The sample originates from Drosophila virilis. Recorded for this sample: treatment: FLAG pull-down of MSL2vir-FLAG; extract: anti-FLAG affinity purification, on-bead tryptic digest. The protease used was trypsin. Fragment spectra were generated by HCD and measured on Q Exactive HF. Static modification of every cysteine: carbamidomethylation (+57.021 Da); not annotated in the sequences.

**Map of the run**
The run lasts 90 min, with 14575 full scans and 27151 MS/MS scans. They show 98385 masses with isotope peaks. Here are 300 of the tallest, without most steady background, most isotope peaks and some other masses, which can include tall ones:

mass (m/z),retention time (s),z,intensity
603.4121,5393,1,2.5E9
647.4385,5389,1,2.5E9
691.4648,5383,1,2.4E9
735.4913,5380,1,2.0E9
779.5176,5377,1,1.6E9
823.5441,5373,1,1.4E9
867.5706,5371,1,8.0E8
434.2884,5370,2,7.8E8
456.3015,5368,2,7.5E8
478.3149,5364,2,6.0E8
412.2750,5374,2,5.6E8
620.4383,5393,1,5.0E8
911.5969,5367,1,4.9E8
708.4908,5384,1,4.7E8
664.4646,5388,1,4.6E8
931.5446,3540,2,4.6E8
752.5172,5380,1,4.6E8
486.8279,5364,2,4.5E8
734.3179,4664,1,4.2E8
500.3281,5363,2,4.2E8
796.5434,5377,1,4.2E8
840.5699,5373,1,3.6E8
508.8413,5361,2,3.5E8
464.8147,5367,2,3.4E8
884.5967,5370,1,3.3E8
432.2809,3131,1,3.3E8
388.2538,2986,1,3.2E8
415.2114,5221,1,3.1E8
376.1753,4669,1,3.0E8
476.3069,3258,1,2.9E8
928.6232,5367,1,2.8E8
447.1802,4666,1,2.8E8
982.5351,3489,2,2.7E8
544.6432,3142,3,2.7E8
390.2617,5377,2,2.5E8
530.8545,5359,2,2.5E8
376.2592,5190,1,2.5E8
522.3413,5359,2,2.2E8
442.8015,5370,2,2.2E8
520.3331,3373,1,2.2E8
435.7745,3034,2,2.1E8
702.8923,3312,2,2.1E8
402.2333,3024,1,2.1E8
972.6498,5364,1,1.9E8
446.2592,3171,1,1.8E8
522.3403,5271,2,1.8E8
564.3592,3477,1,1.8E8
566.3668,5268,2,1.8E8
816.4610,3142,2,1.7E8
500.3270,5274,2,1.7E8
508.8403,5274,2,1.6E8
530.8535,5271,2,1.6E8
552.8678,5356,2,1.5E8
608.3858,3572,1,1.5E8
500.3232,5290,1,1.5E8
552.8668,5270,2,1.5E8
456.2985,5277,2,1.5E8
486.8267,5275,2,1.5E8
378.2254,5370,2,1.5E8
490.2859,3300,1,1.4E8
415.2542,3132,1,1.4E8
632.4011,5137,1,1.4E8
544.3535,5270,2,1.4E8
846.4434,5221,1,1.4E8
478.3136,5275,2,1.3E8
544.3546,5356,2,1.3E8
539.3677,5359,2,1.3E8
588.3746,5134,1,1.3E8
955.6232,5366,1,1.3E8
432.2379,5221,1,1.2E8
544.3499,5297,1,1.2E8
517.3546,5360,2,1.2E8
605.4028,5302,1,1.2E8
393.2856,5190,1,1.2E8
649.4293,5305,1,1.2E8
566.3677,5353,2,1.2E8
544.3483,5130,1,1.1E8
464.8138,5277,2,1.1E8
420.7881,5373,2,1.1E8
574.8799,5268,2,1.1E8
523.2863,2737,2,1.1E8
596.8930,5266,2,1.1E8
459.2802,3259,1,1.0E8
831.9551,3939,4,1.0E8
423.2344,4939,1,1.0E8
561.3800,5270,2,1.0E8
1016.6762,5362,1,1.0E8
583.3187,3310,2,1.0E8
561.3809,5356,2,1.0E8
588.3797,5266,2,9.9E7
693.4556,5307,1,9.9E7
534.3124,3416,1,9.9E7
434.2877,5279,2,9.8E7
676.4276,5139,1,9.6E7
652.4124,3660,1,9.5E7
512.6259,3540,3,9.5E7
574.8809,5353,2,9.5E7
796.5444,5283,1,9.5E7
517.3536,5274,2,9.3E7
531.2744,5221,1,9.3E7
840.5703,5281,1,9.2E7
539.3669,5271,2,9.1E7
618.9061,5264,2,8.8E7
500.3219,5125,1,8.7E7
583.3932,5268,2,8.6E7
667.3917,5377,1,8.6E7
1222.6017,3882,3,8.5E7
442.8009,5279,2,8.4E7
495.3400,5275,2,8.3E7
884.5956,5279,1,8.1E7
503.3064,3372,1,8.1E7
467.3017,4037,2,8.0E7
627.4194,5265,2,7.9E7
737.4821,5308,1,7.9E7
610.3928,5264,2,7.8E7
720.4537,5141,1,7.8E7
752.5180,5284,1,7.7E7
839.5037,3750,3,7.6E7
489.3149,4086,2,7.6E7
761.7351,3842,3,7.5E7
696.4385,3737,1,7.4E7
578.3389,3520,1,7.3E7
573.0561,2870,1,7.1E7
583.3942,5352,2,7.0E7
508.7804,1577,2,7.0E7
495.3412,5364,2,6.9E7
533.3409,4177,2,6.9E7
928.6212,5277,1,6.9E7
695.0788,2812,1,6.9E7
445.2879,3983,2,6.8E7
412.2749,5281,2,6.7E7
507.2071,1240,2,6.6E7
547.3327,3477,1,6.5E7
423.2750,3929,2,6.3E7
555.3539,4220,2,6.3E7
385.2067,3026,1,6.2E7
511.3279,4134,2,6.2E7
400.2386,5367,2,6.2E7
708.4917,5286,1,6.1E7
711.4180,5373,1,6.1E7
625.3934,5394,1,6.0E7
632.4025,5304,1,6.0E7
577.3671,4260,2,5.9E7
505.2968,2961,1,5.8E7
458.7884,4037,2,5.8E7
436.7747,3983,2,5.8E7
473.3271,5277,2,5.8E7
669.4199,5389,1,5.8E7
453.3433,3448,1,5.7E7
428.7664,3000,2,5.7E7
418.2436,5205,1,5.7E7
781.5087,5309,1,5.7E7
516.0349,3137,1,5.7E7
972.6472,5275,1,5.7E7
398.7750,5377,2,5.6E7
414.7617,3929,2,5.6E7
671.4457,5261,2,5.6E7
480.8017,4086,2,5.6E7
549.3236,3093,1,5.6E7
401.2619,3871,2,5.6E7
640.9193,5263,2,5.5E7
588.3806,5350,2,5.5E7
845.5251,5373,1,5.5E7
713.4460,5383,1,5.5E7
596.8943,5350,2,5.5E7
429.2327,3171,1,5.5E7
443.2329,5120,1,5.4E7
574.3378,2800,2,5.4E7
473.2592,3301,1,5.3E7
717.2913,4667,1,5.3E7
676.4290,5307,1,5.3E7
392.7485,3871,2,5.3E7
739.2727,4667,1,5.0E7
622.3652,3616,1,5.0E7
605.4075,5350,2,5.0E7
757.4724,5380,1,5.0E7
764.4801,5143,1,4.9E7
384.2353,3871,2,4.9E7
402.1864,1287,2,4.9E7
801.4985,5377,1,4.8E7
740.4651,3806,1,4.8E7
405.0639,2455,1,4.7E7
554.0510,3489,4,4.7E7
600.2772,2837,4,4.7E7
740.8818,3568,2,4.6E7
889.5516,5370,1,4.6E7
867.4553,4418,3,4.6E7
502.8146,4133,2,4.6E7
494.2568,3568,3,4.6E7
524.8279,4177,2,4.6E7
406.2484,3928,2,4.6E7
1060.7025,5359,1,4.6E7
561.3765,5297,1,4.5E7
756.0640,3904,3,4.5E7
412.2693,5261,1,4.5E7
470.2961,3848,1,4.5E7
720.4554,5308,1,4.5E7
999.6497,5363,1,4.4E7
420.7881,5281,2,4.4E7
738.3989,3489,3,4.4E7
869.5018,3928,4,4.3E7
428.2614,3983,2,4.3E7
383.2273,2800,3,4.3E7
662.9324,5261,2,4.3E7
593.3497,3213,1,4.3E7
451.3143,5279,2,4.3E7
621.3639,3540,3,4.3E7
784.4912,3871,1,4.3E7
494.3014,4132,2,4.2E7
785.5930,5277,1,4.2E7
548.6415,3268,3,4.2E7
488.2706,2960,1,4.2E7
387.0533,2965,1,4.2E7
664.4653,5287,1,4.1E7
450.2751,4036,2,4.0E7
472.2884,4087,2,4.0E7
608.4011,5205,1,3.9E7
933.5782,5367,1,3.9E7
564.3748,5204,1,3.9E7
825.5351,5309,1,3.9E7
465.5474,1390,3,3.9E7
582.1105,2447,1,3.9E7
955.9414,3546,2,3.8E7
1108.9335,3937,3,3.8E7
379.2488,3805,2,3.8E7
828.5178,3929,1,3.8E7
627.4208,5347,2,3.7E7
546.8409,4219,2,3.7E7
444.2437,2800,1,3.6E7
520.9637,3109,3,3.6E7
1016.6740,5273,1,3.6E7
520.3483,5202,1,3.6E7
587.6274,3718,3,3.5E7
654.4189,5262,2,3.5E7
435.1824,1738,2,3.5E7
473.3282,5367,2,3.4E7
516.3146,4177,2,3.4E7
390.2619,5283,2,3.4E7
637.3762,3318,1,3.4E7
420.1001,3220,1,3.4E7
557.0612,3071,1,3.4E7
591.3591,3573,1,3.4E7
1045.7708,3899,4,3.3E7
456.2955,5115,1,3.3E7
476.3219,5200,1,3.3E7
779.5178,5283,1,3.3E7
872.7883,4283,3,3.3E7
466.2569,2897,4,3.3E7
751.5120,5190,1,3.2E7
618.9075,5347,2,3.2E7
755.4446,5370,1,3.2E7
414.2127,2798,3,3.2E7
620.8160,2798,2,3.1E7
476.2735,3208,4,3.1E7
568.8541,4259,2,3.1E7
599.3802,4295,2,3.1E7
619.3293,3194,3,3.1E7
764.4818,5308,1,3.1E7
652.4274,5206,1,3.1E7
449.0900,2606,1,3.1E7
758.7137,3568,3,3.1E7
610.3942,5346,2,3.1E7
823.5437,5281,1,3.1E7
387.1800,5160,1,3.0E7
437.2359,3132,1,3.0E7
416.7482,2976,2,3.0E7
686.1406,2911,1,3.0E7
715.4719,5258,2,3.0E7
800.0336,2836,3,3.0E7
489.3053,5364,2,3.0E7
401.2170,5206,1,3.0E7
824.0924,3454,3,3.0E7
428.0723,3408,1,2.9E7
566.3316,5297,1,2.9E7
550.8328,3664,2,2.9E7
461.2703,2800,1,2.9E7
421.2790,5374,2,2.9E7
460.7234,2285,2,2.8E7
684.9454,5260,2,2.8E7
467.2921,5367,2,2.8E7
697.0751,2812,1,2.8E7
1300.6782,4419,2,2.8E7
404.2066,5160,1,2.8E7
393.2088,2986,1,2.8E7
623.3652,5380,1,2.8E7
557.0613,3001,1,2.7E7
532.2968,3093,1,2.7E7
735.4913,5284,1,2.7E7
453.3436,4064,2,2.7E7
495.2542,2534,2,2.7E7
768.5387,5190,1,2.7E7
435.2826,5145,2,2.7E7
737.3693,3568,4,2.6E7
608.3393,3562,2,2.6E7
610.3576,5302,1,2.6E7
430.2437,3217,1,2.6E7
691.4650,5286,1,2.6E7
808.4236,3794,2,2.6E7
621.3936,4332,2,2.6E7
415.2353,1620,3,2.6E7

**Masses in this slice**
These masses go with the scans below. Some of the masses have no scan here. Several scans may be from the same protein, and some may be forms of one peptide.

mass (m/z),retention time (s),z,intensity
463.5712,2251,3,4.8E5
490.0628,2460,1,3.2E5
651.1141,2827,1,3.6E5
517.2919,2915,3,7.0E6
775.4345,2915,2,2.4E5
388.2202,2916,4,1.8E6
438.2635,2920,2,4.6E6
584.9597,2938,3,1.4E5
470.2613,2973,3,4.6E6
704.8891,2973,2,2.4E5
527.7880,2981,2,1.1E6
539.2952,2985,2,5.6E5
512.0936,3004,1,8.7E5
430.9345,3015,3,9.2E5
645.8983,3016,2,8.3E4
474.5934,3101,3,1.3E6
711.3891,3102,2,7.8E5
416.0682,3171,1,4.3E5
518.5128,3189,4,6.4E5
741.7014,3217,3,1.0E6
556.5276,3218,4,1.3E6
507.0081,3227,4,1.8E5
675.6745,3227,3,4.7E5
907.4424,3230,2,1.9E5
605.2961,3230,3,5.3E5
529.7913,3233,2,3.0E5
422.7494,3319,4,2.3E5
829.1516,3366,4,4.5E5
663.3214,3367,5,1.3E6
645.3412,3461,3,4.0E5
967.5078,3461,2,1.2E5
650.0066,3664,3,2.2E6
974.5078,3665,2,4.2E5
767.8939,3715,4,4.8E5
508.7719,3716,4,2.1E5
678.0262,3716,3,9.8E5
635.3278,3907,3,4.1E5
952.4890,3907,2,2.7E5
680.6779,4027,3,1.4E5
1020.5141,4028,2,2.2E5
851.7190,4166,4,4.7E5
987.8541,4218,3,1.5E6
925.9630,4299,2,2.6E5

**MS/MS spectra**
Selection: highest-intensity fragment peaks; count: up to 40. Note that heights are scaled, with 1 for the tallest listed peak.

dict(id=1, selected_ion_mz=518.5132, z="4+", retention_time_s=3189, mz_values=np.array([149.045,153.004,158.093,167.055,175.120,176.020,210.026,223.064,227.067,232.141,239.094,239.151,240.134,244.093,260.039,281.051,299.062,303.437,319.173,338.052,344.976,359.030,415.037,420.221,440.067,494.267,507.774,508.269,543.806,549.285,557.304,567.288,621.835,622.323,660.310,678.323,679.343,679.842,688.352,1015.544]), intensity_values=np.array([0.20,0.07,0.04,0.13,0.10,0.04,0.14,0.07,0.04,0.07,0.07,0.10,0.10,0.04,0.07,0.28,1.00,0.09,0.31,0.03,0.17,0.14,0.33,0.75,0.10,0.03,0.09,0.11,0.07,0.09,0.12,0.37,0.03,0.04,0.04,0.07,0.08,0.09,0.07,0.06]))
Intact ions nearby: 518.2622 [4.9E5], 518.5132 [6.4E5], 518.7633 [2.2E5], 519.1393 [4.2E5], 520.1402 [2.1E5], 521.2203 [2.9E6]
Identified fragments:
- y1+, 175.120
- y2+, 232.141
- y3+, 319.173
- y5+, 567.288
- b3+, 420.221
- b12++, 688.352
- y1-NH3+, 158.093
- y5-H2O+, 549.285
- y6-NH3+, 678.323
- b2-H2O+, 239.151
- b2-NH3+, 240.134
- b9-H2O++, 507.774
- b9-NH3++, 508.269
- b10-H2O++, 557.304
- b11-H2O++, 621.835
- b11-NH3++, 622.323
- b12-H2O++, 679.343
- b12-NH3++, 679.842
- internal DQ, 244.093
Peptide call: QKYGKVEQAVEDQFTSGR with an M+1 precursor
P(correct): 0.90
Not ruled out: n/a
Source protein: 40S ribosomal protein S8 (Dvir\GJ10625, B4M5R4)

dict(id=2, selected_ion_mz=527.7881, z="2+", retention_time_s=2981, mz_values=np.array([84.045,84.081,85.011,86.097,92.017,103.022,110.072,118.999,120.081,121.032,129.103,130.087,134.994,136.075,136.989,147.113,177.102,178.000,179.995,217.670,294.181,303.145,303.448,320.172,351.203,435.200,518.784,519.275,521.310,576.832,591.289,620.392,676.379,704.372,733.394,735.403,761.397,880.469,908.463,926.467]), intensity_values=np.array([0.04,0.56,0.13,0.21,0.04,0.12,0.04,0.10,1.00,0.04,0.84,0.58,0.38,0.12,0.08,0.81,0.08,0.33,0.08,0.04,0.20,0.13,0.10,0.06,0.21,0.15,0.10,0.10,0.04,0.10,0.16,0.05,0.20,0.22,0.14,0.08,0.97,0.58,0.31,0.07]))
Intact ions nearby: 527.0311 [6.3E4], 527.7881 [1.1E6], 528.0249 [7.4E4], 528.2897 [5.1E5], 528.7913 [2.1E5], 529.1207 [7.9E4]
Identified fragments:
- y1+, 147.113
- y2+, 294.181
- y3+, 351.203
- y5+, 521.310
- y7+, 735.403
- b2+, 320.172
- b3+, 435.200
- b5+, 591.289
- b6+, 704.372
- b7+, 761.397
- b8+, 908.463
- y1-H2O+, 129.103
- y1-NH3+, 130.087
- b2-NH3+, 303.145
- a6+, 676.379
- a8+, 880.469
- prec-H2O++, 518.784
- prec-NH3++, 519.275
- Imm-K-NH3, 84.081
- Imm-L/I, 86.097
- Imm-F, 120.081
- Imm-Y, 136.075
Peptide call: YRDVGLGFK
P(correct): 0.99
Not ruled out: n/a
Source protein: Small ribosomal subunit protein uS17 (Dvir\GJ21555, A0A0Q9WB93)

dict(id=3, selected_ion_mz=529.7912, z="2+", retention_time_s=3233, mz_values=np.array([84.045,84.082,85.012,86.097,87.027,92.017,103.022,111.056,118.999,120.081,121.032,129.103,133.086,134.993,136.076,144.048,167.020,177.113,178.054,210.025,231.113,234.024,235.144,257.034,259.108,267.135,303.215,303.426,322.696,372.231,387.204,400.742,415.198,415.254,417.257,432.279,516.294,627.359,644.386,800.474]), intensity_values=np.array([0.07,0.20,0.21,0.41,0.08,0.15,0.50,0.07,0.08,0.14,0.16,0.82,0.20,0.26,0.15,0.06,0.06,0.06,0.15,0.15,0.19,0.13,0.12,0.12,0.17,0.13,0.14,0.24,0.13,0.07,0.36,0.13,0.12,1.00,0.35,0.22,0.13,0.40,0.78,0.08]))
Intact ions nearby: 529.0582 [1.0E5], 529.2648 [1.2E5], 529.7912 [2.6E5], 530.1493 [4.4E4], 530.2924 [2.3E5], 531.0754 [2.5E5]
Identified fragments:
- y2+, 303.215
- y3+, 417.257
- y5+, 644.386
- y5++, 322.696
- y6++, 372.231
- y7+, 800.474
- y7++, 400.742
- b2+, 259.108
- b4+, 415.198
- y1-H2O+, 129.103
- y5-NH3+, 627.359
- a1+, 84.045
- a2+, 231.113
- a4+, 387.204
- Imm-K-NH3, 84.082
- Imm-L/I, 86.097
- Imm-F, 120.081
Peptide call: (pyro)-QFGVNLNRK
P(correct): 0.99
Not ruled out: n/a
Source protein: Small ribosomal subunit protein uS17 (Dvir\GJ21555, A0A0Q9WB93)

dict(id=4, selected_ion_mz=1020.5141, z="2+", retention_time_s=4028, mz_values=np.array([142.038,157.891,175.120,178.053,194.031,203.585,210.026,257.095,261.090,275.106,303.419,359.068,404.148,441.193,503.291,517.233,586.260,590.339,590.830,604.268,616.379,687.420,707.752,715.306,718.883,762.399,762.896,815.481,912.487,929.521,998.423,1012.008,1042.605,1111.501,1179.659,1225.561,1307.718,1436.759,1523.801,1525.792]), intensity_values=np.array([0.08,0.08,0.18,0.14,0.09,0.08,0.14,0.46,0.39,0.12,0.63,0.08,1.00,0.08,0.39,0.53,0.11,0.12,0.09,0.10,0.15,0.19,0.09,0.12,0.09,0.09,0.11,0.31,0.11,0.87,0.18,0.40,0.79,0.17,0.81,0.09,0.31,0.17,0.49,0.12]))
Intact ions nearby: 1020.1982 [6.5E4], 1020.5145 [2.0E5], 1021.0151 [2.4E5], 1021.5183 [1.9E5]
Identified fragments:
- y1+, 175.120
- y4+, 503.291
- y5+, 616.379
- y6+, 687.420
- y7+, 815.481
- y8+, 929.521
- y9+, 1042.605
- y10+, 1179.659
- y10++, 590.339
- y11+, 1307.718
- y12+, 1436.759
- y12++, 718.883
- y13+, 1523.801
- y13++, 762.399
- b2+, 275.106
- b3+, 404.148
- b4+, 517.233
- b5+, 604.268
- b8+, 998.423
- b9+, 1111.501
- b10+, 1225.561
- y8-NH3+, 912.487
- b2-H2O+, 257.095
- b5-H2O+, 586.260
- b6-H2O+, 715.306
- prec-NH3++, 1012.008
- internal ME, 261.090
- y13++ iso1, 762.896
Peptide call: (ac)-TMELSEQHLNQALSQLR
P(correct): 0.99
Not ruled out: n/a
Source protein: Gag (gag, O76325)

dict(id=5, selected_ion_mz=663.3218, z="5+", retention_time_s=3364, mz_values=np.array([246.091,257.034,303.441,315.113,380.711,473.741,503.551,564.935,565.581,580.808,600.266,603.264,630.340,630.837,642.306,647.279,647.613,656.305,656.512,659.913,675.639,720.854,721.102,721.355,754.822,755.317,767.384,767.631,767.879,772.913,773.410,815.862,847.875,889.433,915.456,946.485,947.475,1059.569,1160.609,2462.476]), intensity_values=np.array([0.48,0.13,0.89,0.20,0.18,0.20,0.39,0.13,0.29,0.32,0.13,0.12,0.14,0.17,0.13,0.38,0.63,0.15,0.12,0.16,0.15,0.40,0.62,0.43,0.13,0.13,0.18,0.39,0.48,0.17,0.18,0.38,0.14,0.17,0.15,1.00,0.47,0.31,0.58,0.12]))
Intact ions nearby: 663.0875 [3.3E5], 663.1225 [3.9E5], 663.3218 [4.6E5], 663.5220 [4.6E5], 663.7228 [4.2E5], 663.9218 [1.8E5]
Identified fragments:
- y6++, 380.711
- y8+, 946.485
- y8++, 473.741
- y9+, 1059.569
- y10+, 1160.609
- y10++, 580.808
- y11++, 630.340
- y14++, 772.913
- b2+, 246.091
- b14++, 815.862
- b17+++, 647.279
- b3-H2O+, 315.113
- y11++ iso1, 630.837
- b17+++ iso1, 647.613
- y14++ iso1, 773.410
Peptide call: NMSVHCSPAFRDVEHGDIVTIGECRPLSK with an M+1 precursor
P(correct): 0.90
Not ruled out: n/a
Source protein: Small ribosomal subunit protein uS17 (Dvir\GJ21555, A0A0Q9WB93)

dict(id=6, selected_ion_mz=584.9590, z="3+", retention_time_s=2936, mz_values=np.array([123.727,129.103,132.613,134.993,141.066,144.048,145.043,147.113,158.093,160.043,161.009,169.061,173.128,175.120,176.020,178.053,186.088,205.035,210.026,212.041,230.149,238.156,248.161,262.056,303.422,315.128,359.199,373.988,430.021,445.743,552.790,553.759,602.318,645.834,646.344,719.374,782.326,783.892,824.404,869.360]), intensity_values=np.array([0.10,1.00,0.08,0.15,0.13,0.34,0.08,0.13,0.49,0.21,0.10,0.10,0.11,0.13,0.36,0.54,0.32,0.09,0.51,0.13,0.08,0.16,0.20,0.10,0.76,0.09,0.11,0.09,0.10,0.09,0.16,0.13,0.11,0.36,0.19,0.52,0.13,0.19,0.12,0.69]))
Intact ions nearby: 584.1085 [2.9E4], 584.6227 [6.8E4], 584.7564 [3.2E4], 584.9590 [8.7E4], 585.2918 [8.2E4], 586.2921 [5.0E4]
Identified fragments:
- y1+, 147.113
- y2+, 248.161
- y8++, 445.743
- y10++, 552.790
- y11++, 602.318
- y12++, 645.834
- y13++, 719.374
- y14++, 783.892
- b2+, 186.088
- b3+, 315.128
- y1-H2O+, 129.103
- y2-H2O+, 230.149
- y3-H2O+, 359.199
- b2-NH3+, 169.061
- a2+, 158.093
Peptide call: NAEFSVVDRSAAQETK with an M+1 precursor
P(correct): 0.99
Not ruled out: n/a
Source protein: RNA helicase (Dvir\GJ23450, B4LXH9)

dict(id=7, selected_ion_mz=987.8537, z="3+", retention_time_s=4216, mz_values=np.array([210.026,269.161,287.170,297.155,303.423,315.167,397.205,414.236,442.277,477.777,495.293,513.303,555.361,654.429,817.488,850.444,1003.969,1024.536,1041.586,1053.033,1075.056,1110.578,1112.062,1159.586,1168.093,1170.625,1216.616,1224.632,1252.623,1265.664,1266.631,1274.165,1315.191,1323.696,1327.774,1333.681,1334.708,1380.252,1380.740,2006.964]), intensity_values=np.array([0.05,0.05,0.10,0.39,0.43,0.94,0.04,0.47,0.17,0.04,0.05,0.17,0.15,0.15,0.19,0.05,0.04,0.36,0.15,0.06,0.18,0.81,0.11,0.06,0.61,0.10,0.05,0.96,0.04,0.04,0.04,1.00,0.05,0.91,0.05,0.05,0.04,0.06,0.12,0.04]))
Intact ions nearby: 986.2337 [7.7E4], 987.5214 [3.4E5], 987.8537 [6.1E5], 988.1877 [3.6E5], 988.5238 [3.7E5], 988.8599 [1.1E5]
Identified fragments:
- y4+, 442.277
- y5+, 555.361
- y6+, 654.429
- y7+, 817.488
- y8++, 477.777
- y9+, 1041.586
- y10+, 1170.625
- y11+, 1333.681
- y16++, 1024.536
- y17++, 1075.056
- y18++, 1110.578
- y19++, 1168.093
- y20++, 1224.632
- y21++, 1274.165
- y22++, 1323.696
- y23++, 1380.252
- b3+, 315.167
- b4+, 414.236
- b5+, 513.303
- b17+, 2006.964
- y19-NH3++, 1159.586
- y21-NH3++, 1265.664
- y22-NH3++, 1315.191
- b3-H2O+, 297.155
- b4-NH3+, 397.205
- b5-H2O+, 495.293
- a3+, 287.170
Peptide call: NSIVVIDATPFRQWYESHYVLPLGR with an M+1 precursor
P(correct): 0.99
Not ruled out: n/a
Source protein: 40S ribosomal protein S8 (Dvir\GJ10625, B4M5R4)

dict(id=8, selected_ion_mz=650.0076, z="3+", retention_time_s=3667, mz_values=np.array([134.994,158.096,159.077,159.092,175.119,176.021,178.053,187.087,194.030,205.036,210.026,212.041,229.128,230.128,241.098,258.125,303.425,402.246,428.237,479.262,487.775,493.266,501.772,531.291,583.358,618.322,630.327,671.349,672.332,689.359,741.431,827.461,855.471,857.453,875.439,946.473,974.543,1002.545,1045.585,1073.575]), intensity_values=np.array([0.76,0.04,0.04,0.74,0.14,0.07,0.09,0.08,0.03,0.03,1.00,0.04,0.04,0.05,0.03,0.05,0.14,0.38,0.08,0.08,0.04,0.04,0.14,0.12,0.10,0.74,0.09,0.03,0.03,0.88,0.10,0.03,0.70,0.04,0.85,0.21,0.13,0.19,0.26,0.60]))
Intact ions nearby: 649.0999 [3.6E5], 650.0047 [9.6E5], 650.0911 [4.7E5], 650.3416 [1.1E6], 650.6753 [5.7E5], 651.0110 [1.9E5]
Identified fragments:
- y1+, 175.119
- y4+, 402.246
- y5+, 531.291
- y6+, 618.322
- y7+, 689.359
- y8+, 875.439
- y9+, 946.473
- b5+, 583.358
- b7+, 741.431
- b8+, 855.471
- b8++, 428.237
- b9+, 1002.545
- b9++, 501.772
- b10+, 1073.575
- b11++, 630.327
- y2-NH3+, 229.128
- y7-H2O+, 671.349
- y7-NH3+, 672.332
- b9-NH3++, 493.266
- a9+, 974.543
- a10+, 1045.585
- internal TG, 159.077
- internal AW-CO, 230.128
- internal AW, 258.125
- Imm-W, 159.092
Peptide call: ALRLETGNFAWASEGVAR
P(correct): 0.99
Not ruled out: n/a
Source protein: 40S ribosomal protein S8 (Dvir\GJ10625, B4M5R4)

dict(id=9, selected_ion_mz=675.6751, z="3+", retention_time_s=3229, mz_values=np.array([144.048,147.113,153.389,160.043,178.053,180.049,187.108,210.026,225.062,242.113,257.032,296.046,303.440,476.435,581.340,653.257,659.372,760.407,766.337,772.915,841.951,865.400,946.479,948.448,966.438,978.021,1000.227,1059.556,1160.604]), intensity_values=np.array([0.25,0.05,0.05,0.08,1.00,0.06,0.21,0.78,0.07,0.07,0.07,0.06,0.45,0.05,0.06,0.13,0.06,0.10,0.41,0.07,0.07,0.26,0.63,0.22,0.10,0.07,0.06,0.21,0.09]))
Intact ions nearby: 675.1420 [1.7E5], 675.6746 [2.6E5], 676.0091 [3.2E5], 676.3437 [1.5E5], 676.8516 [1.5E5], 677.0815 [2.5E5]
Identified fragments:
- y1+, 147.113
- y6+, 760.407
- y8+, 946.479
- y9+, 1059.556
- y10+, 1160.604
- y14++, 772.915
- b6+, 653.257
- b7+, 766.337
- b8+, 865.400
- b9+, 966.438
- b9-H2O+, 948.448
- a2+, 187.108
Peptide call: DVEHGDIVTIGECRPLSK
P(correct): 0.90
Not ruled out: n/a
Source protein: Small ribosomal subunit protein uS17 (Dvir\GJ21555, A0A0Q9WB93)

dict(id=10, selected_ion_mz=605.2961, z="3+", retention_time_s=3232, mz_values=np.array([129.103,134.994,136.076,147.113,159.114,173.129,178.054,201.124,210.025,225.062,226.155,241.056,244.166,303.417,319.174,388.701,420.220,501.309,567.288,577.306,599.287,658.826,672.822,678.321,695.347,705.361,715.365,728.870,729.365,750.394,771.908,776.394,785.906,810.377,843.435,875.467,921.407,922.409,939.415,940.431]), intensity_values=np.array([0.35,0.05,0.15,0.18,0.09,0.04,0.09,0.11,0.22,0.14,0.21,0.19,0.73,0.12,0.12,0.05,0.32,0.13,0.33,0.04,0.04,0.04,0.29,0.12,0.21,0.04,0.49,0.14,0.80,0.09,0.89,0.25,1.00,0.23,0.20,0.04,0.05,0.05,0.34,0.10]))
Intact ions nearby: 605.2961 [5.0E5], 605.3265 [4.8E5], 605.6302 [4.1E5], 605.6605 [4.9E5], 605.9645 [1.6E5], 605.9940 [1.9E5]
Identified fragments:
- y3+, 319.174
- y4+, 420.220
- y5+, 567.288
- y6+, 695.347
- y7+, 810.377
- y8+, 939.415
- b5+, 577.306
- b6+, 705.361
- b7+, 776.394
- b7++, 388.701
- b8+, 875.467
- y6-NH3+, 678.321
- y8-H2O+, 921.407
- prec-H2O+++, 599.287
- Imm-Y, 136.076
- y8-H2O+ iso1, 922.409
Peptide call: YGKVEQAVEDQFTSGR
P(correct): 0.99
Not ruled out: n/a
Source protein: 40S ribosomal protein S8 (Dvir\GJ10625, B4M5R4)

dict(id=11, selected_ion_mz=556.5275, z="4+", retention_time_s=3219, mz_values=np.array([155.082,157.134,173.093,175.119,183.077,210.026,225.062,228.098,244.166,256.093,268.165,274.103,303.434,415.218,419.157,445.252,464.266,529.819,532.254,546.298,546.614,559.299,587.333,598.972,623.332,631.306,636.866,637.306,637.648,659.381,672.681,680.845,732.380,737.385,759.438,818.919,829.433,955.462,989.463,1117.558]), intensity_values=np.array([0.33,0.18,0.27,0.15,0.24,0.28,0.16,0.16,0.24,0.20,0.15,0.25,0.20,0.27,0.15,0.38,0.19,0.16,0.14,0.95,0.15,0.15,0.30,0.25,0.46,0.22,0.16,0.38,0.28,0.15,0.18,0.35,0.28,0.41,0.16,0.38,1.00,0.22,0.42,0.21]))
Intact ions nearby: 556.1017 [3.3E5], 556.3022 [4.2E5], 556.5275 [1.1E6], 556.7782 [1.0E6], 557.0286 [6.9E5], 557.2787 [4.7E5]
Identified fragments:
- y1+, 175.119
- y4+, 445.252
- y5+, 546.298
- y6+, 732.380
- y7+, 829.433
- y7++, 415.218
- y8+, 989.463
- y9+, 1117.558
- y10++, 623.332
- y11++, 680.845
- y12++, 737.385
- y13++, 818.919
- y15+++, 598.972
- y16++, 955.462
- y16+++, 637.306
- b2-H2O+, 183.077
- a2+, 173.093
- internal DGT-H2O, 256.093
- internal DGT, 274.103
- internal DKKC, 532.254
Peptide call: EAIDGTYIDKKCPWTGNVR
P(correct): 0.99
Not ruled out: n/a
Source protein: Small ribosomal subunit protein uS17 (Dvir\GJ21555, A0A0Q9WB93)

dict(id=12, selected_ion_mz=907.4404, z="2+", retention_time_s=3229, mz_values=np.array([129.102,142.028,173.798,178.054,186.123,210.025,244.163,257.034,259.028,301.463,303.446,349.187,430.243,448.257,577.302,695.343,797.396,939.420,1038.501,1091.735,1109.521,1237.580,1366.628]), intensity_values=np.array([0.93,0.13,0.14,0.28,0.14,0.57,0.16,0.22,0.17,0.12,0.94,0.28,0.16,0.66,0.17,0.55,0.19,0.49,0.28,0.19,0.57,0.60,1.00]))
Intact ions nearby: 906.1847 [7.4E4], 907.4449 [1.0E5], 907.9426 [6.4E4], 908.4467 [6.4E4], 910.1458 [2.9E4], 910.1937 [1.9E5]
Same neutral mass as scan 10, in a different charge state and at about the same time. The peaks in common include scan 10's b5+, y6+ and y8+.
Identified fragments:
- y6+, 695.343
- y8+, 939.420
- y9+, 1038.501
- y10+, 1109.521
- y11+, 1237.580
- y12+, 1366.628
- y14++, 797.396
- b3+, 349.187
- b4+, 448.257
- b5+, 577.302
- b4-H2O+, 430.243
- internal GK, 186.123
Peptide call: YGKVEQAVEDQFTSGR
P(correct): 0.99
Not ruled out: n/a
Source protein: 40S ribosomal protein S8 (Dvir\GJ10625, B4M5R4)

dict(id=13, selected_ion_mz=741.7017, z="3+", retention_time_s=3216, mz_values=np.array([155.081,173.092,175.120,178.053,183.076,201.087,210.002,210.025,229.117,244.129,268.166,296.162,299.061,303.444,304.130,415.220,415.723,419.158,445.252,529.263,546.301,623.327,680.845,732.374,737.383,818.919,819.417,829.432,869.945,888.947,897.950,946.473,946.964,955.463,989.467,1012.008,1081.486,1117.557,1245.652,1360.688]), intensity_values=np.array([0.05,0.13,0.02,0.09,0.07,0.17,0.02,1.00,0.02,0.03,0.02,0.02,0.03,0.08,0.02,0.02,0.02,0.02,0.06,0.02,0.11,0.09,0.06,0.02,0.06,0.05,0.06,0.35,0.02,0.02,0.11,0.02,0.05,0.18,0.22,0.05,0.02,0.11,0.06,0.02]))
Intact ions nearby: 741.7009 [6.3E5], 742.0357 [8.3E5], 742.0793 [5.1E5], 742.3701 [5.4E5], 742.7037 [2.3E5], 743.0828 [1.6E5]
Same neutral mass as scan 11, at another charge and at about the same time. The peaks in common include scan 11's y7++, y8+, y9+, y10++, y11++, y12++, y13++ and y16++.
Identified fragments:
- y1+, 175.120
- y4+, 445.252
- y5+, 546.301
- y6+, 732.374
- y7+, 829.432
- y7++, 415.220
- y8+, 989.467
- y9+, 1117.557
- y10+, 1245.652
- y10++, 623.327
- y11+, 1360.688
- y11++, 680.845
- y12++, 737.383
- y13++, 818.919
- y15++, 897.950
- y16++, 955.463
- y17++, 1012.008
- b2+, 201.087
- y15-H2O++, 888.947
- y16-NH3++, 946.964
- b2-H2O+, 183.076
- b3-H2O+, 296.162
- a2+, 173.092
- internal ID, 229.117
- internal DK, 244.129
- y7++ iso1, 415.723
- y13++ iso1, 819.417
Peptide call: EAIDGTYIDKKCPWTGNVR
P(correct): 0.99
Not ruled out: n/a
Source protein: Small ribosomal subunit protein uS17 (Dvir\GJ21555, A0A0Q9WB93)

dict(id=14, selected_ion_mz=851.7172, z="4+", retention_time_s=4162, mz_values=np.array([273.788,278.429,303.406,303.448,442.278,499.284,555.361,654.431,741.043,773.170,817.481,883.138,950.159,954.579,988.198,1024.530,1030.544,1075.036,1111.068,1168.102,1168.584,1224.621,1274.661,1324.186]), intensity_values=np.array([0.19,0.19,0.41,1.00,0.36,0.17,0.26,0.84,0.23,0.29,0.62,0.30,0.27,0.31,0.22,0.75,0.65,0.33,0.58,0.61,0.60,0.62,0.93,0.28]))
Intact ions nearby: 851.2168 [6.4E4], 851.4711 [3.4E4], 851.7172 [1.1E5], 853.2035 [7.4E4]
Identified fragments:
- y4+, 442.278
- y5+, 555.361
- y6+, 654.431
- y7+, 817.481
- y16++, 1024.530
- y17++, 1075.036
- y19++, 1168.102
- y20++, 1224.621
- b9+, 954.579
Peptide call: TLVKNSIVVIDATPFRQWYESHYVLPLGR with an M+2 precursor
P(correct): 0.85
Not ruled out: something else [0.15]
Source protein: 40S ribosomal protein S8 (Dvir\GJ10625, B4M5R4)

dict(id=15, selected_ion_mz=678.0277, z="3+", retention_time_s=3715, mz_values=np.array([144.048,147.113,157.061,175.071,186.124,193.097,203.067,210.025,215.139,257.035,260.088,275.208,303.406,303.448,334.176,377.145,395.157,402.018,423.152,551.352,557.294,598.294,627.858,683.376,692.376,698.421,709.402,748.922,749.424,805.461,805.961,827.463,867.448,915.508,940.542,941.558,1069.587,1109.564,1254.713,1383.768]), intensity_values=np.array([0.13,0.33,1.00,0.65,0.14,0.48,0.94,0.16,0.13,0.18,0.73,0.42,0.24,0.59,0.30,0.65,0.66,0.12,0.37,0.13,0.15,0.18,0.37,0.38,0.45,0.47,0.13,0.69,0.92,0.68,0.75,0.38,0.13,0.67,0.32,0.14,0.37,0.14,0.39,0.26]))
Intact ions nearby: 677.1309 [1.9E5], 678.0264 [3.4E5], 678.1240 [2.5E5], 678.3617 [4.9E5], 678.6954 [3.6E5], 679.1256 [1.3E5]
Identified fragments:
- y1+, 147.113
- y2+, 275.208
- y4+, 551.352
- y5+, 698.421
- y6+, 827.463
- y7+, 940.542
- y8+, 1069.587
- y10+, 1254.713
- y10++, 627.858
- y11+, 1383.768
- y11++, 692.376
- y12++, 748.922
- y13++, 805.461
- y15++, 915.508
- b2+, 203.067
- b3+, 260.088
- b4+, 423.152
- y11-H2O++, 683.376
- a2+, 175.071
- a4+, 395.157
- internal GK, 186.124
- internal GYI, 334.176
- y12++ iso1, 749.424
- y13++ iso1, 805.961
Peptide call: SDGYILEGKELEFYLKK
P(correct): 0.99
Not ruled out: n/a
Source protein: 40S ribosomal protein S8 (Dvir\GJ10625, B4M5R4)

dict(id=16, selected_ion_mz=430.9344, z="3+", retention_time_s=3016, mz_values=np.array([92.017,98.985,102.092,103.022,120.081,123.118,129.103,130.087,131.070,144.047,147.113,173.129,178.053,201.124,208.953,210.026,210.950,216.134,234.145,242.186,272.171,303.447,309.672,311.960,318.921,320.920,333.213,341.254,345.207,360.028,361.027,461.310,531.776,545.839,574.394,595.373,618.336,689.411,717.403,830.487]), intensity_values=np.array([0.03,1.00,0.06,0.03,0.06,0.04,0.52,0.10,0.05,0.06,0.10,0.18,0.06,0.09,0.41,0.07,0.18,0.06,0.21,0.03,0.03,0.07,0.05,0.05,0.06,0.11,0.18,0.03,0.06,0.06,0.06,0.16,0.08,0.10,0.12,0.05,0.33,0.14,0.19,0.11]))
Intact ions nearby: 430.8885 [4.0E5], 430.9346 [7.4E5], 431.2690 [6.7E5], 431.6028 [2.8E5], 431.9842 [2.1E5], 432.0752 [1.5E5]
Identified fragments:
- y1+, 147.113
- y2+, 234.145
- y3+, 333.213
- y4+, 461.310
- y5+, 574.394
- y9++, 545.839
- y10++, 595.373
- b2+, 201.124
- b5+, 618.336
- b5++, 309.672
- b6+, 717.403
- b7+, 830.487
- y1-H2O+, 129.103
- y1-NH3+, 130.087
- y2-H2O+, 216.134
- a2+, 173.129
- a6+, 689.411
- internal VLK, 341.254
- Imm-F, 120.081
Peptide call: TVRFNVLKVSK
P(correct): 0.99
Not ruled out: n/a
Source protein: Small ribosomal subunit protein uS17 (Dvir\GJ21555, A0A0Q9WB93)

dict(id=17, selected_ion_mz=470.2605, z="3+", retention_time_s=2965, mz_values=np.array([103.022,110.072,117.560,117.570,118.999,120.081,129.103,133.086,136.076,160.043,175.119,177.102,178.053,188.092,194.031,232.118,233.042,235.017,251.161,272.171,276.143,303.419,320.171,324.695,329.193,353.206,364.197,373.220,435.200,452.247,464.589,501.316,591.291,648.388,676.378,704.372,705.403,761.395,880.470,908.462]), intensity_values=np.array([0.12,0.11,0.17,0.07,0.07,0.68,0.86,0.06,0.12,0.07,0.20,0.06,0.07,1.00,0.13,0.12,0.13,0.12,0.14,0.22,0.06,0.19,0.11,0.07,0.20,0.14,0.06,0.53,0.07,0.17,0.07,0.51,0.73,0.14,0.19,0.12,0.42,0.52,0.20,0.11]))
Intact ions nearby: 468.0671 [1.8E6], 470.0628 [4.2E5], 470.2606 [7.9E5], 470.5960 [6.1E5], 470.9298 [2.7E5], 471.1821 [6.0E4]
Compared with scan 2, this peptide measures about 354.20 Da heavier. Recurring here: scan 2's b2+, b3+, b5+, b6+, b7+ and b8+. Moved by the same mass: that scan's y1+ to 501.316 (y4+ here), y2+ to 648.388 (y5+ here), y3+ to 705.403 (y6+ here).
Identified fragments:
- y1+, 175.119
- y2+, 272.171
- y3+, 373.220
- y4+, 501.316
- y4++, 251.161
- y5+, 648.388
- y5++, 324.695
- y6+, 705.403
- y6++, 353.206
- b2+, 320.171
- b3+, 435.200
- b5+, 591.291
- b6+, 704.372
- b7+, 761.395
- b8+, 908.462
- a6+, 676.378
- a8+, 880.470
- prec-NH3+++, 464.589
- Imm-F, 120.081
- Imm-Y, 136.076
Peptide call: YRDVGLGFKTPR
P(correct): 0.99
Not ruled out: n/a
Source protein: Small ribosomal subunit protein uS17 (Dvir\GJ21555, A0A0Q9WB93)

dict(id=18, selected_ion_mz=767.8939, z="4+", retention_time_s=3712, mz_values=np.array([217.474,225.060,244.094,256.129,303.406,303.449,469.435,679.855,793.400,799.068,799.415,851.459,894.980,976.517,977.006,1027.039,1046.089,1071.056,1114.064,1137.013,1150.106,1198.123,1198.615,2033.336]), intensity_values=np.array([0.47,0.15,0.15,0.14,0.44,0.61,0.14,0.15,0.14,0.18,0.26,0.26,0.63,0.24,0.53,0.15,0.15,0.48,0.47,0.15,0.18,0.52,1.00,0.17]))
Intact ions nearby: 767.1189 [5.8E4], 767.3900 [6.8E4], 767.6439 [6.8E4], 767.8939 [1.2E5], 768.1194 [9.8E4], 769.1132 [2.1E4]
Identified fragments:
- y15++, 851.459
- y16++, 894.980
- y17++, 976.517
- y18++, 1027.039
- y20++, 1114.064
- y22++, 1198.123
- y22+++, 799.068
- internal GGE, 244.094
- internal PAS, 256.129
- y22++ iso1, 1198.615
Peptide call: ALMGGELPASSTYSGALSYHYPQAGLIRR with an M+2 precursor
P(correct): 0.60
Not ruled out: something else [0.40]
Source protein: Uncharacterized protein, isoform E (Dvir\GJ14297, B4MBH9), if the peptide is right

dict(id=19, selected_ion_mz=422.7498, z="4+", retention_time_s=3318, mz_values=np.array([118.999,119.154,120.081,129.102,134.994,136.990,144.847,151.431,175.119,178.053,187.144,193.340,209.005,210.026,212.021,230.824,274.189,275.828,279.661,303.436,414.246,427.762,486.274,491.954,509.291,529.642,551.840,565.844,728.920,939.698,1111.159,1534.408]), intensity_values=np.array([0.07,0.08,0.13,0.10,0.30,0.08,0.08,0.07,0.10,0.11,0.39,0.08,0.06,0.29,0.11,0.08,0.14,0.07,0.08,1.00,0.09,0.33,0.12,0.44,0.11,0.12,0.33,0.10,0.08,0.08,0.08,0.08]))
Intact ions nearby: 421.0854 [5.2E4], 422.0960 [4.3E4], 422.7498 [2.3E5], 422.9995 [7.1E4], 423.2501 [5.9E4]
Identified fragments:
- y1+, 175.119
- y2+, 274.189
- y4++, 279.661
- y11+++, 491.954
- y12+++, 529.642
- b7++, 427.762
- b8++, 509.291
- b9++, 565.844
- y11-NH3++, 728.920
- a2+, 187.144
- Imm-F, 120.081
Peptide call: TIVIRRDYLHFVR
P(correct): 0.99
Not ruled out: n/a
Source protein: Small ribosomal subunit protein uS17 (Dvir\GJ21555, A0A0Q9WB93)

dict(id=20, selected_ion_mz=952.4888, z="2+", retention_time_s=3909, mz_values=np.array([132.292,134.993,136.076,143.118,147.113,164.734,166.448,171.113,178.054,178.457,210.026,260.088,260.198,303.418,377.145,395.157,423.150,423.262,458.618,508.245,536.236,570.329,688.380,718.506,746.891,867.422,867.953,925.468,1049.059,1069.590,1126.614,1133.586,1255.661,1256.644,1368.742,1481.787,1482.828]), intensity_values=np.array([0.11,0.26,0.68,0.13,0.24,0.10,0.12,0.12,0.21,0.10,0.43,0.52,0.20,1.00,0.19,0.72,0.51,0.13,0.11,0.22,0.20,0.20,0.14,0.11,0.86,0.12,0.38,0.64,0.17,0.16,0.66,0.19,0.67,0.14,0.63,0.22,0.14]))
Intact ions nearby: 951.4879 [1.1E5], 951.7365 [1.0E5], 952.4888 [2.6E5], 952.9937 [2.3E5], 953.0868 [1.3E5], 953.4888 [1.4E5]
Compared with scan 15, the neutral mass is about 128.10 Da lighter. Recurring here: scan 15's b3+, b4+ and y1+. Moved by the same mass: that scan's y4+ to 423.262 (y3+ here), y5+ to 570.329 (y4+ here), y10+ to 1126.614 (y9+ here), y11+ to 1255.661 (y10+ here).
Identified fragments:
- y1+, 147.113
- y2+, 260.198
- y3+, 423.262
- y4+, 570.329
- y8+, 1069.590
- y9+, 1126.614
- y10+, 1255.661
- y11+, 1368.742
- b3+, 260.088
- b4+, 423.150
- b5+, 536.236
- a4+, 395.157
- Imm-Y, 136.076
Peptide call: SDGYILEGKELEFYLK
P(correct): 0.99
Not ruled out: n/a
Source protein: 40S ribosomal protein S8 (Dvir\GJ10625, B4M5R4)

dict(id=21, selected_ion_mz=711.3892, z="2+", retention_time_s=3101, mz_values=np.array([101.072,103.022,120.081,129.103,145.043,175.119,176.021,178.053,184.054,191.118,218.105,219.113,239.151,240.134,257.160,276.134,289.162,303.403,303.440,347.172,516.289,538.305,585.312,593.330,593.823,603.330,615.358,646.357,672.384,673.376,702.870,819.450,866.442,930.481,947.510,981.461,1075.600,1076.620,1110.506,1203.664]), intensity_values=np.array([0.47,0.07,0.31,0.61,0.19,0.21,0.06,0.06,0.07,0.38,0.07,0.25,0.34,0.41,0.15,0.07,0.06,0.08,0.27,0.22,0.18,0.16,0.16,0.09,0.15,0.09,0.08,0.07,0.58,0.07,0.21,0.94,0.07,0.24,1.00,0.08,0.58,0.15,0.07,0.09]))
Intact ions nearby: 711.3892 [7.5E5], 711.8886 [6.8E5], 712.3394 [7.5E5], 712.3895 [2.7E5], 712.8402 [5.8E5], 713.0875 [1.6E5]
Identified fragments:
- y1+, 175.119
- y2+, 289.162
- y4+, 516.289
- y5+, 615.358
- y6+, 672.384
- y7+, 819.450
- y8+, 947.510
- y9+, 1075.600
- y9++, 538.305
- y10+, 1203.664
- b2+, 219.113
- b3+, 347.172
- b5+, 603.330
- y8-NH3+, 930.481
- y10-NH3++, 593.823
- b5-H2O+, 585.312
- a2+, 191.118
- prec-NH3++, 702.870
- internal QK, 257.160
- internal FQ, 276.134
- Imm-Q, 101.072
- Imm-F, 120.081
Peptide call: AFQKQFGVNLNR
P(correct): 0.99
Not ruled out: n/a
Source protein: Small ribosomal subunit protein uS17 (Dvir\GJ21555, A0A0Q9WB93)
Apparently also in the isolation window: ELAEDGYSGVEVR (2+, m/z 712.34): y6+ 646.357, y8+ 866.442, y9+ 981.461, y10+ 1110.506

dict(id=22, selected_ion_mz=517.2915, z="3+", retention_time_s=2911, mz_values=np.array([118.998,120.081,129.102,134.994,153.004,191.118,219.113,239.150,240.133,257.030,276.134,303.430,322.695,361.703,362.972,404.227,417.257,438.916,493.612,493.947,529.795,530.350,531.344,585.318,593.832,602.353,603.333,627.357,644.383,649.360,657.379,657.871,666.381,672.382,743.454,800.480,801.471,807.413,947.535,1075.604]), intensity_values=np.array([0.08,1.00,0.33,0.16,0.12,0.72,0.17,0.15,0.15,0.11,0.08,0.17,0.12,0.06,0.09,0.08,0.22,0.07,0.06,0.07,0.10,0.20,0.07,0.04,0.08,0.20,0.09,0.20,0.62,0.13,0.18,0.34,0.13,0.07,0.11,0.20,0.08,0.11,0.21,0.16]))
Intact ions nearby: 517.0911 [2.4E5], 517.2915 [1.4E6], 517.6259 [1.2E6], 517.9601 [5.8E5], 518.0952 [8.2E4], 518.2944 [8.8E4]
Relative to scan 21, the neutral mass is about 128.09 Da heavier. Shared peaks include that scan's b2+ and b5+. Shifted by that mass: scan 21's y2+ to 417.257 (y3+ here), y4+ to 644.383 (y5+ here), y5+ to 743.454 (y6+ here), y6+ to 800.480 (y7+ here), y7+ to 947.535 (y8+ here).
Identified fragments:
- y3+, 417.257
- y4+, 530.350
- y5+, 644.383
- y5++, 322.695
- y6+, 743.454
- y7+, 800.480
- y8+, 947.535
- y9+, 1075.604
- y10++, 602.353
- y11++, 666.381
- y12+++, 493.612
- b2+, 219.113
- b5+, 603.333
- b7+, 807.413
- y1-H2O+, 129.102
- y5-NH3+, 627.357
- y9-NH3++, 529.795
- y10-NH3++, 593.832
- y11-NH3++, 657.871
- b5-H2O+, 585.318
- a2+, 191.118
- internal FQ, 276.134
- internal FQK, 404.227
- Imm-F, 120.081
- y12+++ iso1, 493.947
Peptide call: AFQKQFGVNLNRK
P(correct): 0.99
Not ruled out: n/a
Source protein: Small ribosomal subunit protein uS17 (Dvir\GJ21555, A0A0Q9WB93)

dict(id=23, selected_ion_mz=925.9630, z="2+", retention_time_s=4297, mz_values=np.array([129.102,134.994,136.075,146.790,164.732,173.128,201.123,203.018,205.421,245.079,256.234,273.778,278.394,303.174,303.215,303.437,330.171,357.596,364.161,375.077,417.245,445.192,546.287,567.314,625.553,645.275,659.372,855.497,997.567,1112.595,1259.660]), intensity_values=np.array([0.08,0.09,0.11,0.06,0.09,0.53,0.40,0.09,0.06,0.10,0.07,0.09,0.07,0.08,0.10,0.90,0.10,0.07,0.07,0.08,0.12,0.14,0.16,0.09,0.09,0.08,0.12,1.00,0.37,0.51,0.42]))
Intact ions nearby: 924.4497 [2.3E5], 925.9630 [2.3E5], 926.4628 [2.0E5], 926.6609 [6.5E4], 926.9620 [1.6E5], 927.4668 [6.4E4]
Identified fragments:
- y4+, 417.245
- y5+, 546.287
- y6+, 659.372
- y8+, 855.497
- y10+, 997.567
- y11+, 1112.595
- y12+, 1259.660
- b2+, 201.123
- b4+, 445.192
- y1-H2O+, 129.102
- a2+, 173.128
- internal ED, 245.079
- internal PVLEQ, 567.314
Peptide call: SLEDFFDAAPVLEQAAK
P(correct): 0.99
Not ruled out: n/a
Source protein: RNA helicase (Dvir\GJ23450, B4LXH9)

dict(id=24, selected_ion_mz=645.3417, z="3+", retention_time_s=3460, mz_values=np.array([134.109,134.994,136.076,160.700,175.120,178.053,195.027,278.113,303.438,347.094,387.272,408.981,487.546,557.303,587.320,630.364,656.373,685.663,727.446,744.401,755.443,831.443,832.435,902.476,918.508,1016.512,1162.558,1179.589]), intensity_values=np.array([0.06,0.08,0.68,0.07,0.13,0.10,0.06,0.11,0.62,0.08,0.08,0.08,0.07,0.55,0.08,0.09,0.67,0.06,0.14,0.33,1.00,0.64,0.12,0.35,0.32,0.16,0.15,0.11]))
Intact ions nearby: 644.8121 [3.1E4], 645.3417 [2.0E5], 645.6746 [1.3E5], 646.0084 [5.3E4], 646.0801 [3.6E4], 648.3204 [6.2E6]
Identified fragments:
- y1+, 175.120
- y3+, 387.272
- y5+, 630.364
- y6+, 744.401
- y7+, 831.443
- y8+, 902.476
- y9+, 1016.512
- y10+, 1179.589
- b5+, 557.303
- b6+, 656.373
- b7+, 755.443
- b8+, 918.508
- y10-NH3+, 1162.558
- a7+, 727.446
- internal YN, 278.113
- Imm-Y, 136.076
Peptide call: TRIADVVYNASNNELVR
P(correct): 0.99
Not ruled out: n/a
Source protein: 40S ribosomal protein S8 (Dvir\GJ10625, B4M5R4)

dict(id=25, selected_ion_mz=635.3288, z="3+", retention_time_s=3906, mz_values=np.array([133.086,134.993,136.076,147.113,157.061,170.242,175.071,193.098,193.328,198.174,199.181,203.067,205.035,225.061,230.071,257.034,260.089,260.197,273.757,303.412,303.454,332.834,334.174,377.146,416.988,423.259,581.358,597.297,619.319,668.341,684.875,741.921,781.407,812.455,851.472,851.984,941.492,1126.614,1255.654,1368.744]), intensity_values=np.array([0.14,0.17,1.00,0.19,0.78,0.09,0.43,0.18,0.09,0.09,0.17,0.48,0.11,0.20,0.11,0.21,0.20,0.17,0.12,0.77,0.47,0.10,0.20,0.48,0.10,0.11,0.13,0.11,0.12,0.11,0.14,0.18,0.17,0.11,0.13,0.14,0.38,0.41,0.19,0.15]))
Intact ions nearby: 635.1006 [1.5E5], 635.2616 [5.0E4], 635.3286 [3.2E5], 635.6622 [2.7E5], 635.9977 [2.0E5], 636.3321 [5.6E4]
The same neutral mass as scan 20, in a different charge state and at about the same time. The peaks in common include that scan's b3+, y1+, y2+, y3+, y9+, y10+ and y11+.
Identified fragments:
- y1+, 147.113
- y2+, 260.197
- y3+, 423.259
- y6+, 812.455
- y7+, 941.492
- y9+, 1126.614
- y10+, 1255.654
- y11+, 1368.744
- y11++, 684.875
- b2+, 203.067
- b3+, 260.089
- y10-H2O++, 619.319
- a2+, 175.071
- internal GYI, 334.174
- Imm-Y, 136.076
Peptide call: SDGYILEGKELEFYLK
P(correct): 0.99
Not ruled out: n/a
Source protein: 40S ribosomal protein S8 (Dvir\GJ10625, B4M5R4)

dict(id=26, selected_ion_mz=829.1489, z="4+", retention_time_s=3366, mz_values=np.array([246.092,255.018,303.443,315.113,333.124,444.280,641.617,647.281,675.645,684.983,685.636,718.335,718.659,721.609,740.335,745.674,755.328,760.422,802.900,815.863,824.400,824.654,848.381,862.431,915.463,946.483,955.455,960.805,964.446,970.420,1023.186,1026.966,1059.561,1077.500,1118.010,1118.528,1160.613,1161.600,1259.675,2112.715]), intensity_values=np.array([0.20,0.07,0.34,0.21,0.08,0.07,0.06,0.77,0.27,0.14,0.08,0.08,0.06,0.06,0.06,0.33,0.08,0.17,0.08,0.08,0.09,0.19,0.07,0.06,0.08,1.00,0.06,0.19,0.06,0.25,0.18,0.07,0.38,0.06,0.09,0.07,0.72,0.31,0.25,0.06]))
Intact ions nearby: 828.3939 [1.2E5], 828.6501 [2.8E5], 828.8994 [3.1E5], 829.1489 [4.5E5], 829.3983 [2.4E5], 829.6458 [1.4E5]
Identified fragments:
- y4+, 444.280
- y6+, 760.422
- y8+, 946.483
- y9+, 1059.561
- y10+, 1160.613
- y11+, 1259.675
- y25+++, 960.805
- b2+, 246.092
- b3+, 333.124
- b14++, 815.863
- b17++, 970.420
- b17+++, 647.281
- b18++, 1026.966
- b18+++, 684.983
- b3-H2O+, 315.113
- b20-H2O++, 1118.010
- prec-NH3++++, 824.400
- prec-NH3++++ iso1, 824.654
Peptide call: NMSVHCSPAFRDVEHGDIVTIGECRPLSK with an M+2 precursor
P(correct): 0.90
Not ruled out: n/a
Source protein: Small ribosomal subunit protein uS17 (Dvir\GJ21555, A0A0Q9WB93)

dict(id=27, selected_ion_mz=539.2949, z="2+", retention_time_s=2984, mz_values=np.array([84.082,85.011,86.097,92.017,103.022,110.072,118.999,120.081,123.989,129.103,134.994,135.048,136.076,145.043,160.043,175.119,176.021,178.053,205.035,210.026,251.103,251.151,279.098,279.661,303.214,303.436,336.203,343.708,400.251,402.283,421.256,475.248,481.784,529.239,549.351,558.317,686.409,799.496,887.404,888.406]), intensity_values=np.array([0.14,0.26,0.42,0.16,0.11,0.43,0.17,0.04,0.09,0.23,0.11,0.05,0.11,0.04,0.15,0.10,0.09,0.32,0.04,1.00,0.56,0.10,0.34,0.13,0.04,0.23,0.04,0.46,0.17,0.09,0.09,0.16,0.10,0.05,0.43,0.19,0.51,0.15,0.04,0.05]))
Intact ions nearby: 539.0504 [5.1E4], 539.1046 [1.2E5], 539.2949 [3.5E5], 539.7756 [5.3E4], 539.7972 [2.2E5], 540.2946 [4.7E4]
Identified fragments:
- y2+, 303.214
- y3+, 402.283
- y4+, 549.351
- y5+, 686.409
- y5++, 343.708
- y6+, 799.496
- y6++, 400.251
- y7++, 481.784
- b2+, 279.098
- b4+, 529.239
- y1-H2O+, 129.103
- a2+, 251.103
- internal LH, 251.151
- Imm-K-NH3, 84.082
- Imm-L/I, 86.097
- Imm-H, 110.072
- Imm-F, 120.081
- Imm-Y, 136.076
Peptide call: DYLHFVRK
P(correct): 0.99
Not ruled out: n/a
Source protein: Small ribosomal subunit protein uS17 (Dvir\GJ21555, A0A0Q9WB93)

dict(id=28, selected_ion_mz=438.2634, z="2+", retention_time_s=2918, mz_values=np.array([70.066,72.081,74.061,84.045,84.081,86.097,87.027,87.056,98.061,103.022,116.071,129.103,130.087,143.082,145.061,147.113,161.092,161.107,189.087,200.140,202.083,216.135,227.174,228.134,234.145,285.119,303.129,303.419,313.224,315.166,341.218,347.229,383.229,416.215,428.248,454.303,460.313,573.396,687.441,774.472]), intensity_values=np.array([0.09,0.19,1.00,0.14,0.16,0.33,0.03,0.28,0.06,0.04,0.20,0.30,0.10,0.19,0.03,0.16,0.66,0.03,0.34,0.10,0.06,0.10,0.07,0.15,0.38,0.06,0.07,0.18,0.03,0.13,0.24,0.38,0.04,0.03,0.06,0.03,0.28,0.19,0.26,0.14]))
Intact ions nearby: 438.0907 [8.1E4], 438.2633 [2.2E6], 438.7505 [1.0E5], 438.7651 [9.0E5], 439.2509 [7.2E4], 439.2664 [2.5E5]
Identified fragments:
- y1+, 147.113
- y3+, 347.229
- y4+, 460.313
- y5+, 573.396
- y6+, 687.441
- y7+, 774.472
- b2+, 189.087
- b3+, 303.129
- b4+, 416.215
- y1-H2O+, 129.103
- y1-NH3+, 130.087
- b3-H2O+, 285.119
- a1+, 74.061
- a2+, 161.092
- internal NL-CO, 200.140
- internal SN, 202.083
- internal LL, 227.174
- internal NL, 228.134
- internal SNL, 315.166
- internal NLL, 341.218
- internal SNLL, 428.248
- Imm-K-NH3, 84.081
- Imm-L/I, 86.097
- Imm-N, 87.056
Peptide call: TSNLLSIK
P(correct): 0.60
Not ruled out: TNSLLSIK [0.15]; something else [0.25]

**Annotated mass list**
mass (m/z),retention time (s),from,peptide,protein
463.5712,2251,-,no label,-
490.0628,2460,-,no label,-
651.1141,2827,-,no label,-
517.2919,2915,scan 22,AFQKQFGVNLNRK,Small ribosomal subunit protein uS17 (A0A0Q9WB93)
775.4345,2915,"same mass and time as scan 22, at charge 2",AFQKQFGVNLNRK,Small ribosomal subunit protein uS17 (A0A0Q9WB93)
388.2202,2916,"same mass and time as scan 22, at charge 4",AFQKQFGVNLNRK,Small ribosomal subunit protein uS17 (A0A0Q9WB93)
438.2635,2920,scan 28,TSNLLSIK (uncertain),-
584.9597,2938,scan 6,NAEFSVVDRSAAQETK with an M+1 precursor,RNA helicase (B4LXH9)
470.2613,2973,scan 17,YRDVGLGFKTPR,Small ribosomal subunit protein uS17 (A0A0Q9WB93)
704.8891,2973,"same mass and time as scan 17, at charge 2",YRDVGLGFKTPR,Small ribosomal subunit protein uS17 (A0A0Q9WB93)
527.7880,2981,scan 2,YRDVGLGFK,Small ribosomal subunit protein uS17 (A0A0Q9WB93)
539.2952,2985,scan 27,DYLHFVRK,Small ribosomal subunit protein uS17 (A0A0Q9WB93)
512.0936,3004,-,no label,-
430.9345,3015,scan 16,TVRFNVLKVSK,Small ribosomal subunit protein uS17 (A0A0Q9WB93)
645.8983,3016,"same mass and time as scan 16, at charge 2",TVRFNVLKVSK,Small ribosomal subunit protein uS17 (A0A0Q9WB93)
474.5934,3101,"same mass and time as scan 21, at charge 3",AFQKQFGVNLNR,Small ribosomal subunit protein uS17 (A0A0Q9WB93)
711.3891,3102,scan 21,AFQKQFGVNLNR,Small ribosomal subunit protein uS17 (A0A0Q9WB93)
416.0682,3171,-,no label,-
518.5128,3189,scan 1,QKYGKVEQAVEDQFTSGR with an M+1 precursor,40S ribosomal protein S8 (B4M5R4)
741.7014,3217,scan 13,EAIDGTYIDKKCPWTGNVR,Small ribosomal subunit protein uS17 (A0A0Q9WB93)
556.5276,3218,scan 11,EAIDGTYIDKKCPWTGNVR,Small ribosomal subunit protein uS17 (A0A0Q9WB93)
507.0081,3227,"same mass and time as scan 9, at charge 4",DVEHGDIVTIGECRPLSK,Small ribosomal subunit protein uS17 (A0A0Q9WB93)
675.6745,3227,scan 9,DVEHGDIVTIGECRPLSK,Small ribosomal subunit protein uS17 (A0A0Q9WB93)
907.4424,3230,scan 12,YGKVEQAVEDQFTSGR,40S ribosomal protein S8 (B4M5R4)
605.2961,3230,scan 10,YGKVEQAVEDQFTSGR,40S ribosomal protein S8 (B4M5R4)
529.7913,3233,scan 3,(pyro)-QFGVNLNRK,Small ribosomal subunit protein uS17 (A0A0Q9WB93)
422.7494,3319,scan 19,TIVIRRDYLHFVR,Small ribosomal subunit protein uS17 (A0A0Q9WB93)
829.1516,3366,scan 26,NMSVHCSPAFRDVEHGDIVTIGECRPLSK with an M+2 precursor,Small ribosomal subunit protein uS17 (A0A0Q9WB93)
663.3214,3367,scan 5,NMSVHCSPAFRDVEHGDIVTIGECRPLSK with an M+1 precursor,Small ribosomal subunit protein uS17 (A0A0Q9WB93)
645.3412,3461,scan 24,TRIADVVYNASNNELVR,40S ribosomal protein S8 (B4M5R4)
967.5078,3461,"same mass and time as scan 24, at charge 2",TRIADVVYNASNNELVR,40S ribosomal protein S8 (B4M5R4)
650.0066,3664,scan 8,ALRLETGNFAWASEGVAR,40S ribosomal protein S8 (B4M5R4)
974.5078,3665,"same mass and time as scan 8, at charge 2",ALRLETGNFAWASEGVAR,40S ribosomal protein S8 (B4M5R4)
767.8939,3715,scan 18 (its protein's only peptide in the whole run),ALMGGELPASSTYSGALSYHYPQAGLIRR with an M+2 precursor (uncertain),"Uncharacterized protein, isoform E (B4MBH9), if the peptide is right (rests on one peptide)"
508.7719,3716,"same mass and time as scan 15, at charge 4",SDGYILEGKELEFYLKK,40S ribosomal protein S8 (B4M5R4)
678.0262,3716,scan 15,SDGYILEGKELEFYLKK,40S ribosomal protein S8 (B4M5R4)
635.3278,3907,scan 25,SDGYILEGKELEFYLK,40S ribosomal protein S8 (B4M5R4)
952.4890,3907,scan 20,SDGYILEGKELEFYLK,40S ribosomal protein S8 (B4M5R4)
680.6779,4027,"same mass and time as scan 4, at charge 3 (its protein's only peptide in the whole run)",(ac)-TMELSEQHLNQALSQLR,gag (rests on one peptide)
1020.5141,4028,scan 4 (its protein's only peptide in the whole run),(ac)-TMELSEQHLNQALSQLR,gag (rests on one peptide)
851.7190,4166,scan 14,TLVKNSIVVIDATPFRQWYESHYVLPLGR with an M+2 precursor,40S ribosomal protein S8 (B4M5R4)
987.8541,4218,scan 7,NSIVVIDATPFRQWYESHYVLPLGR with an M+1 precursor,40S ribosomal protein S8 (B4M5R4)
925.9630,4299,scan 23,SLEDFFDAAPVLEQAAK,RNA helicase (B4LXH9)

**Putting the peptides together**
- Scans 1, 7, 8, 10, 12, 14, 15, 20, 24 and 25: 8 peptides of 40S ribosomal protein S8 (Dvir\GJ10625, B4M5R4). These scans cover residues 57-74, 76-92, 95-123, 155-172 and 187-203 of its 208 residues.
- Scans 2, 3, 5, 9, 11, 13, 16, 17, 19, 21, 22, 26 and 27: 11 peptides of Small ribosomal subunit protein uS17 (Dvir\GJ21555, A0A0Q9WB93). These scans cover residues 8-20, 34-64, 82-95 and 105-144 of its 155 residues.
- Scans 6 and 23: 2 peptides of RNA helicase (Dvir\GJ23450, B4LXH9). These scans cover residues 474-490 and 656-671 of its 829 residues.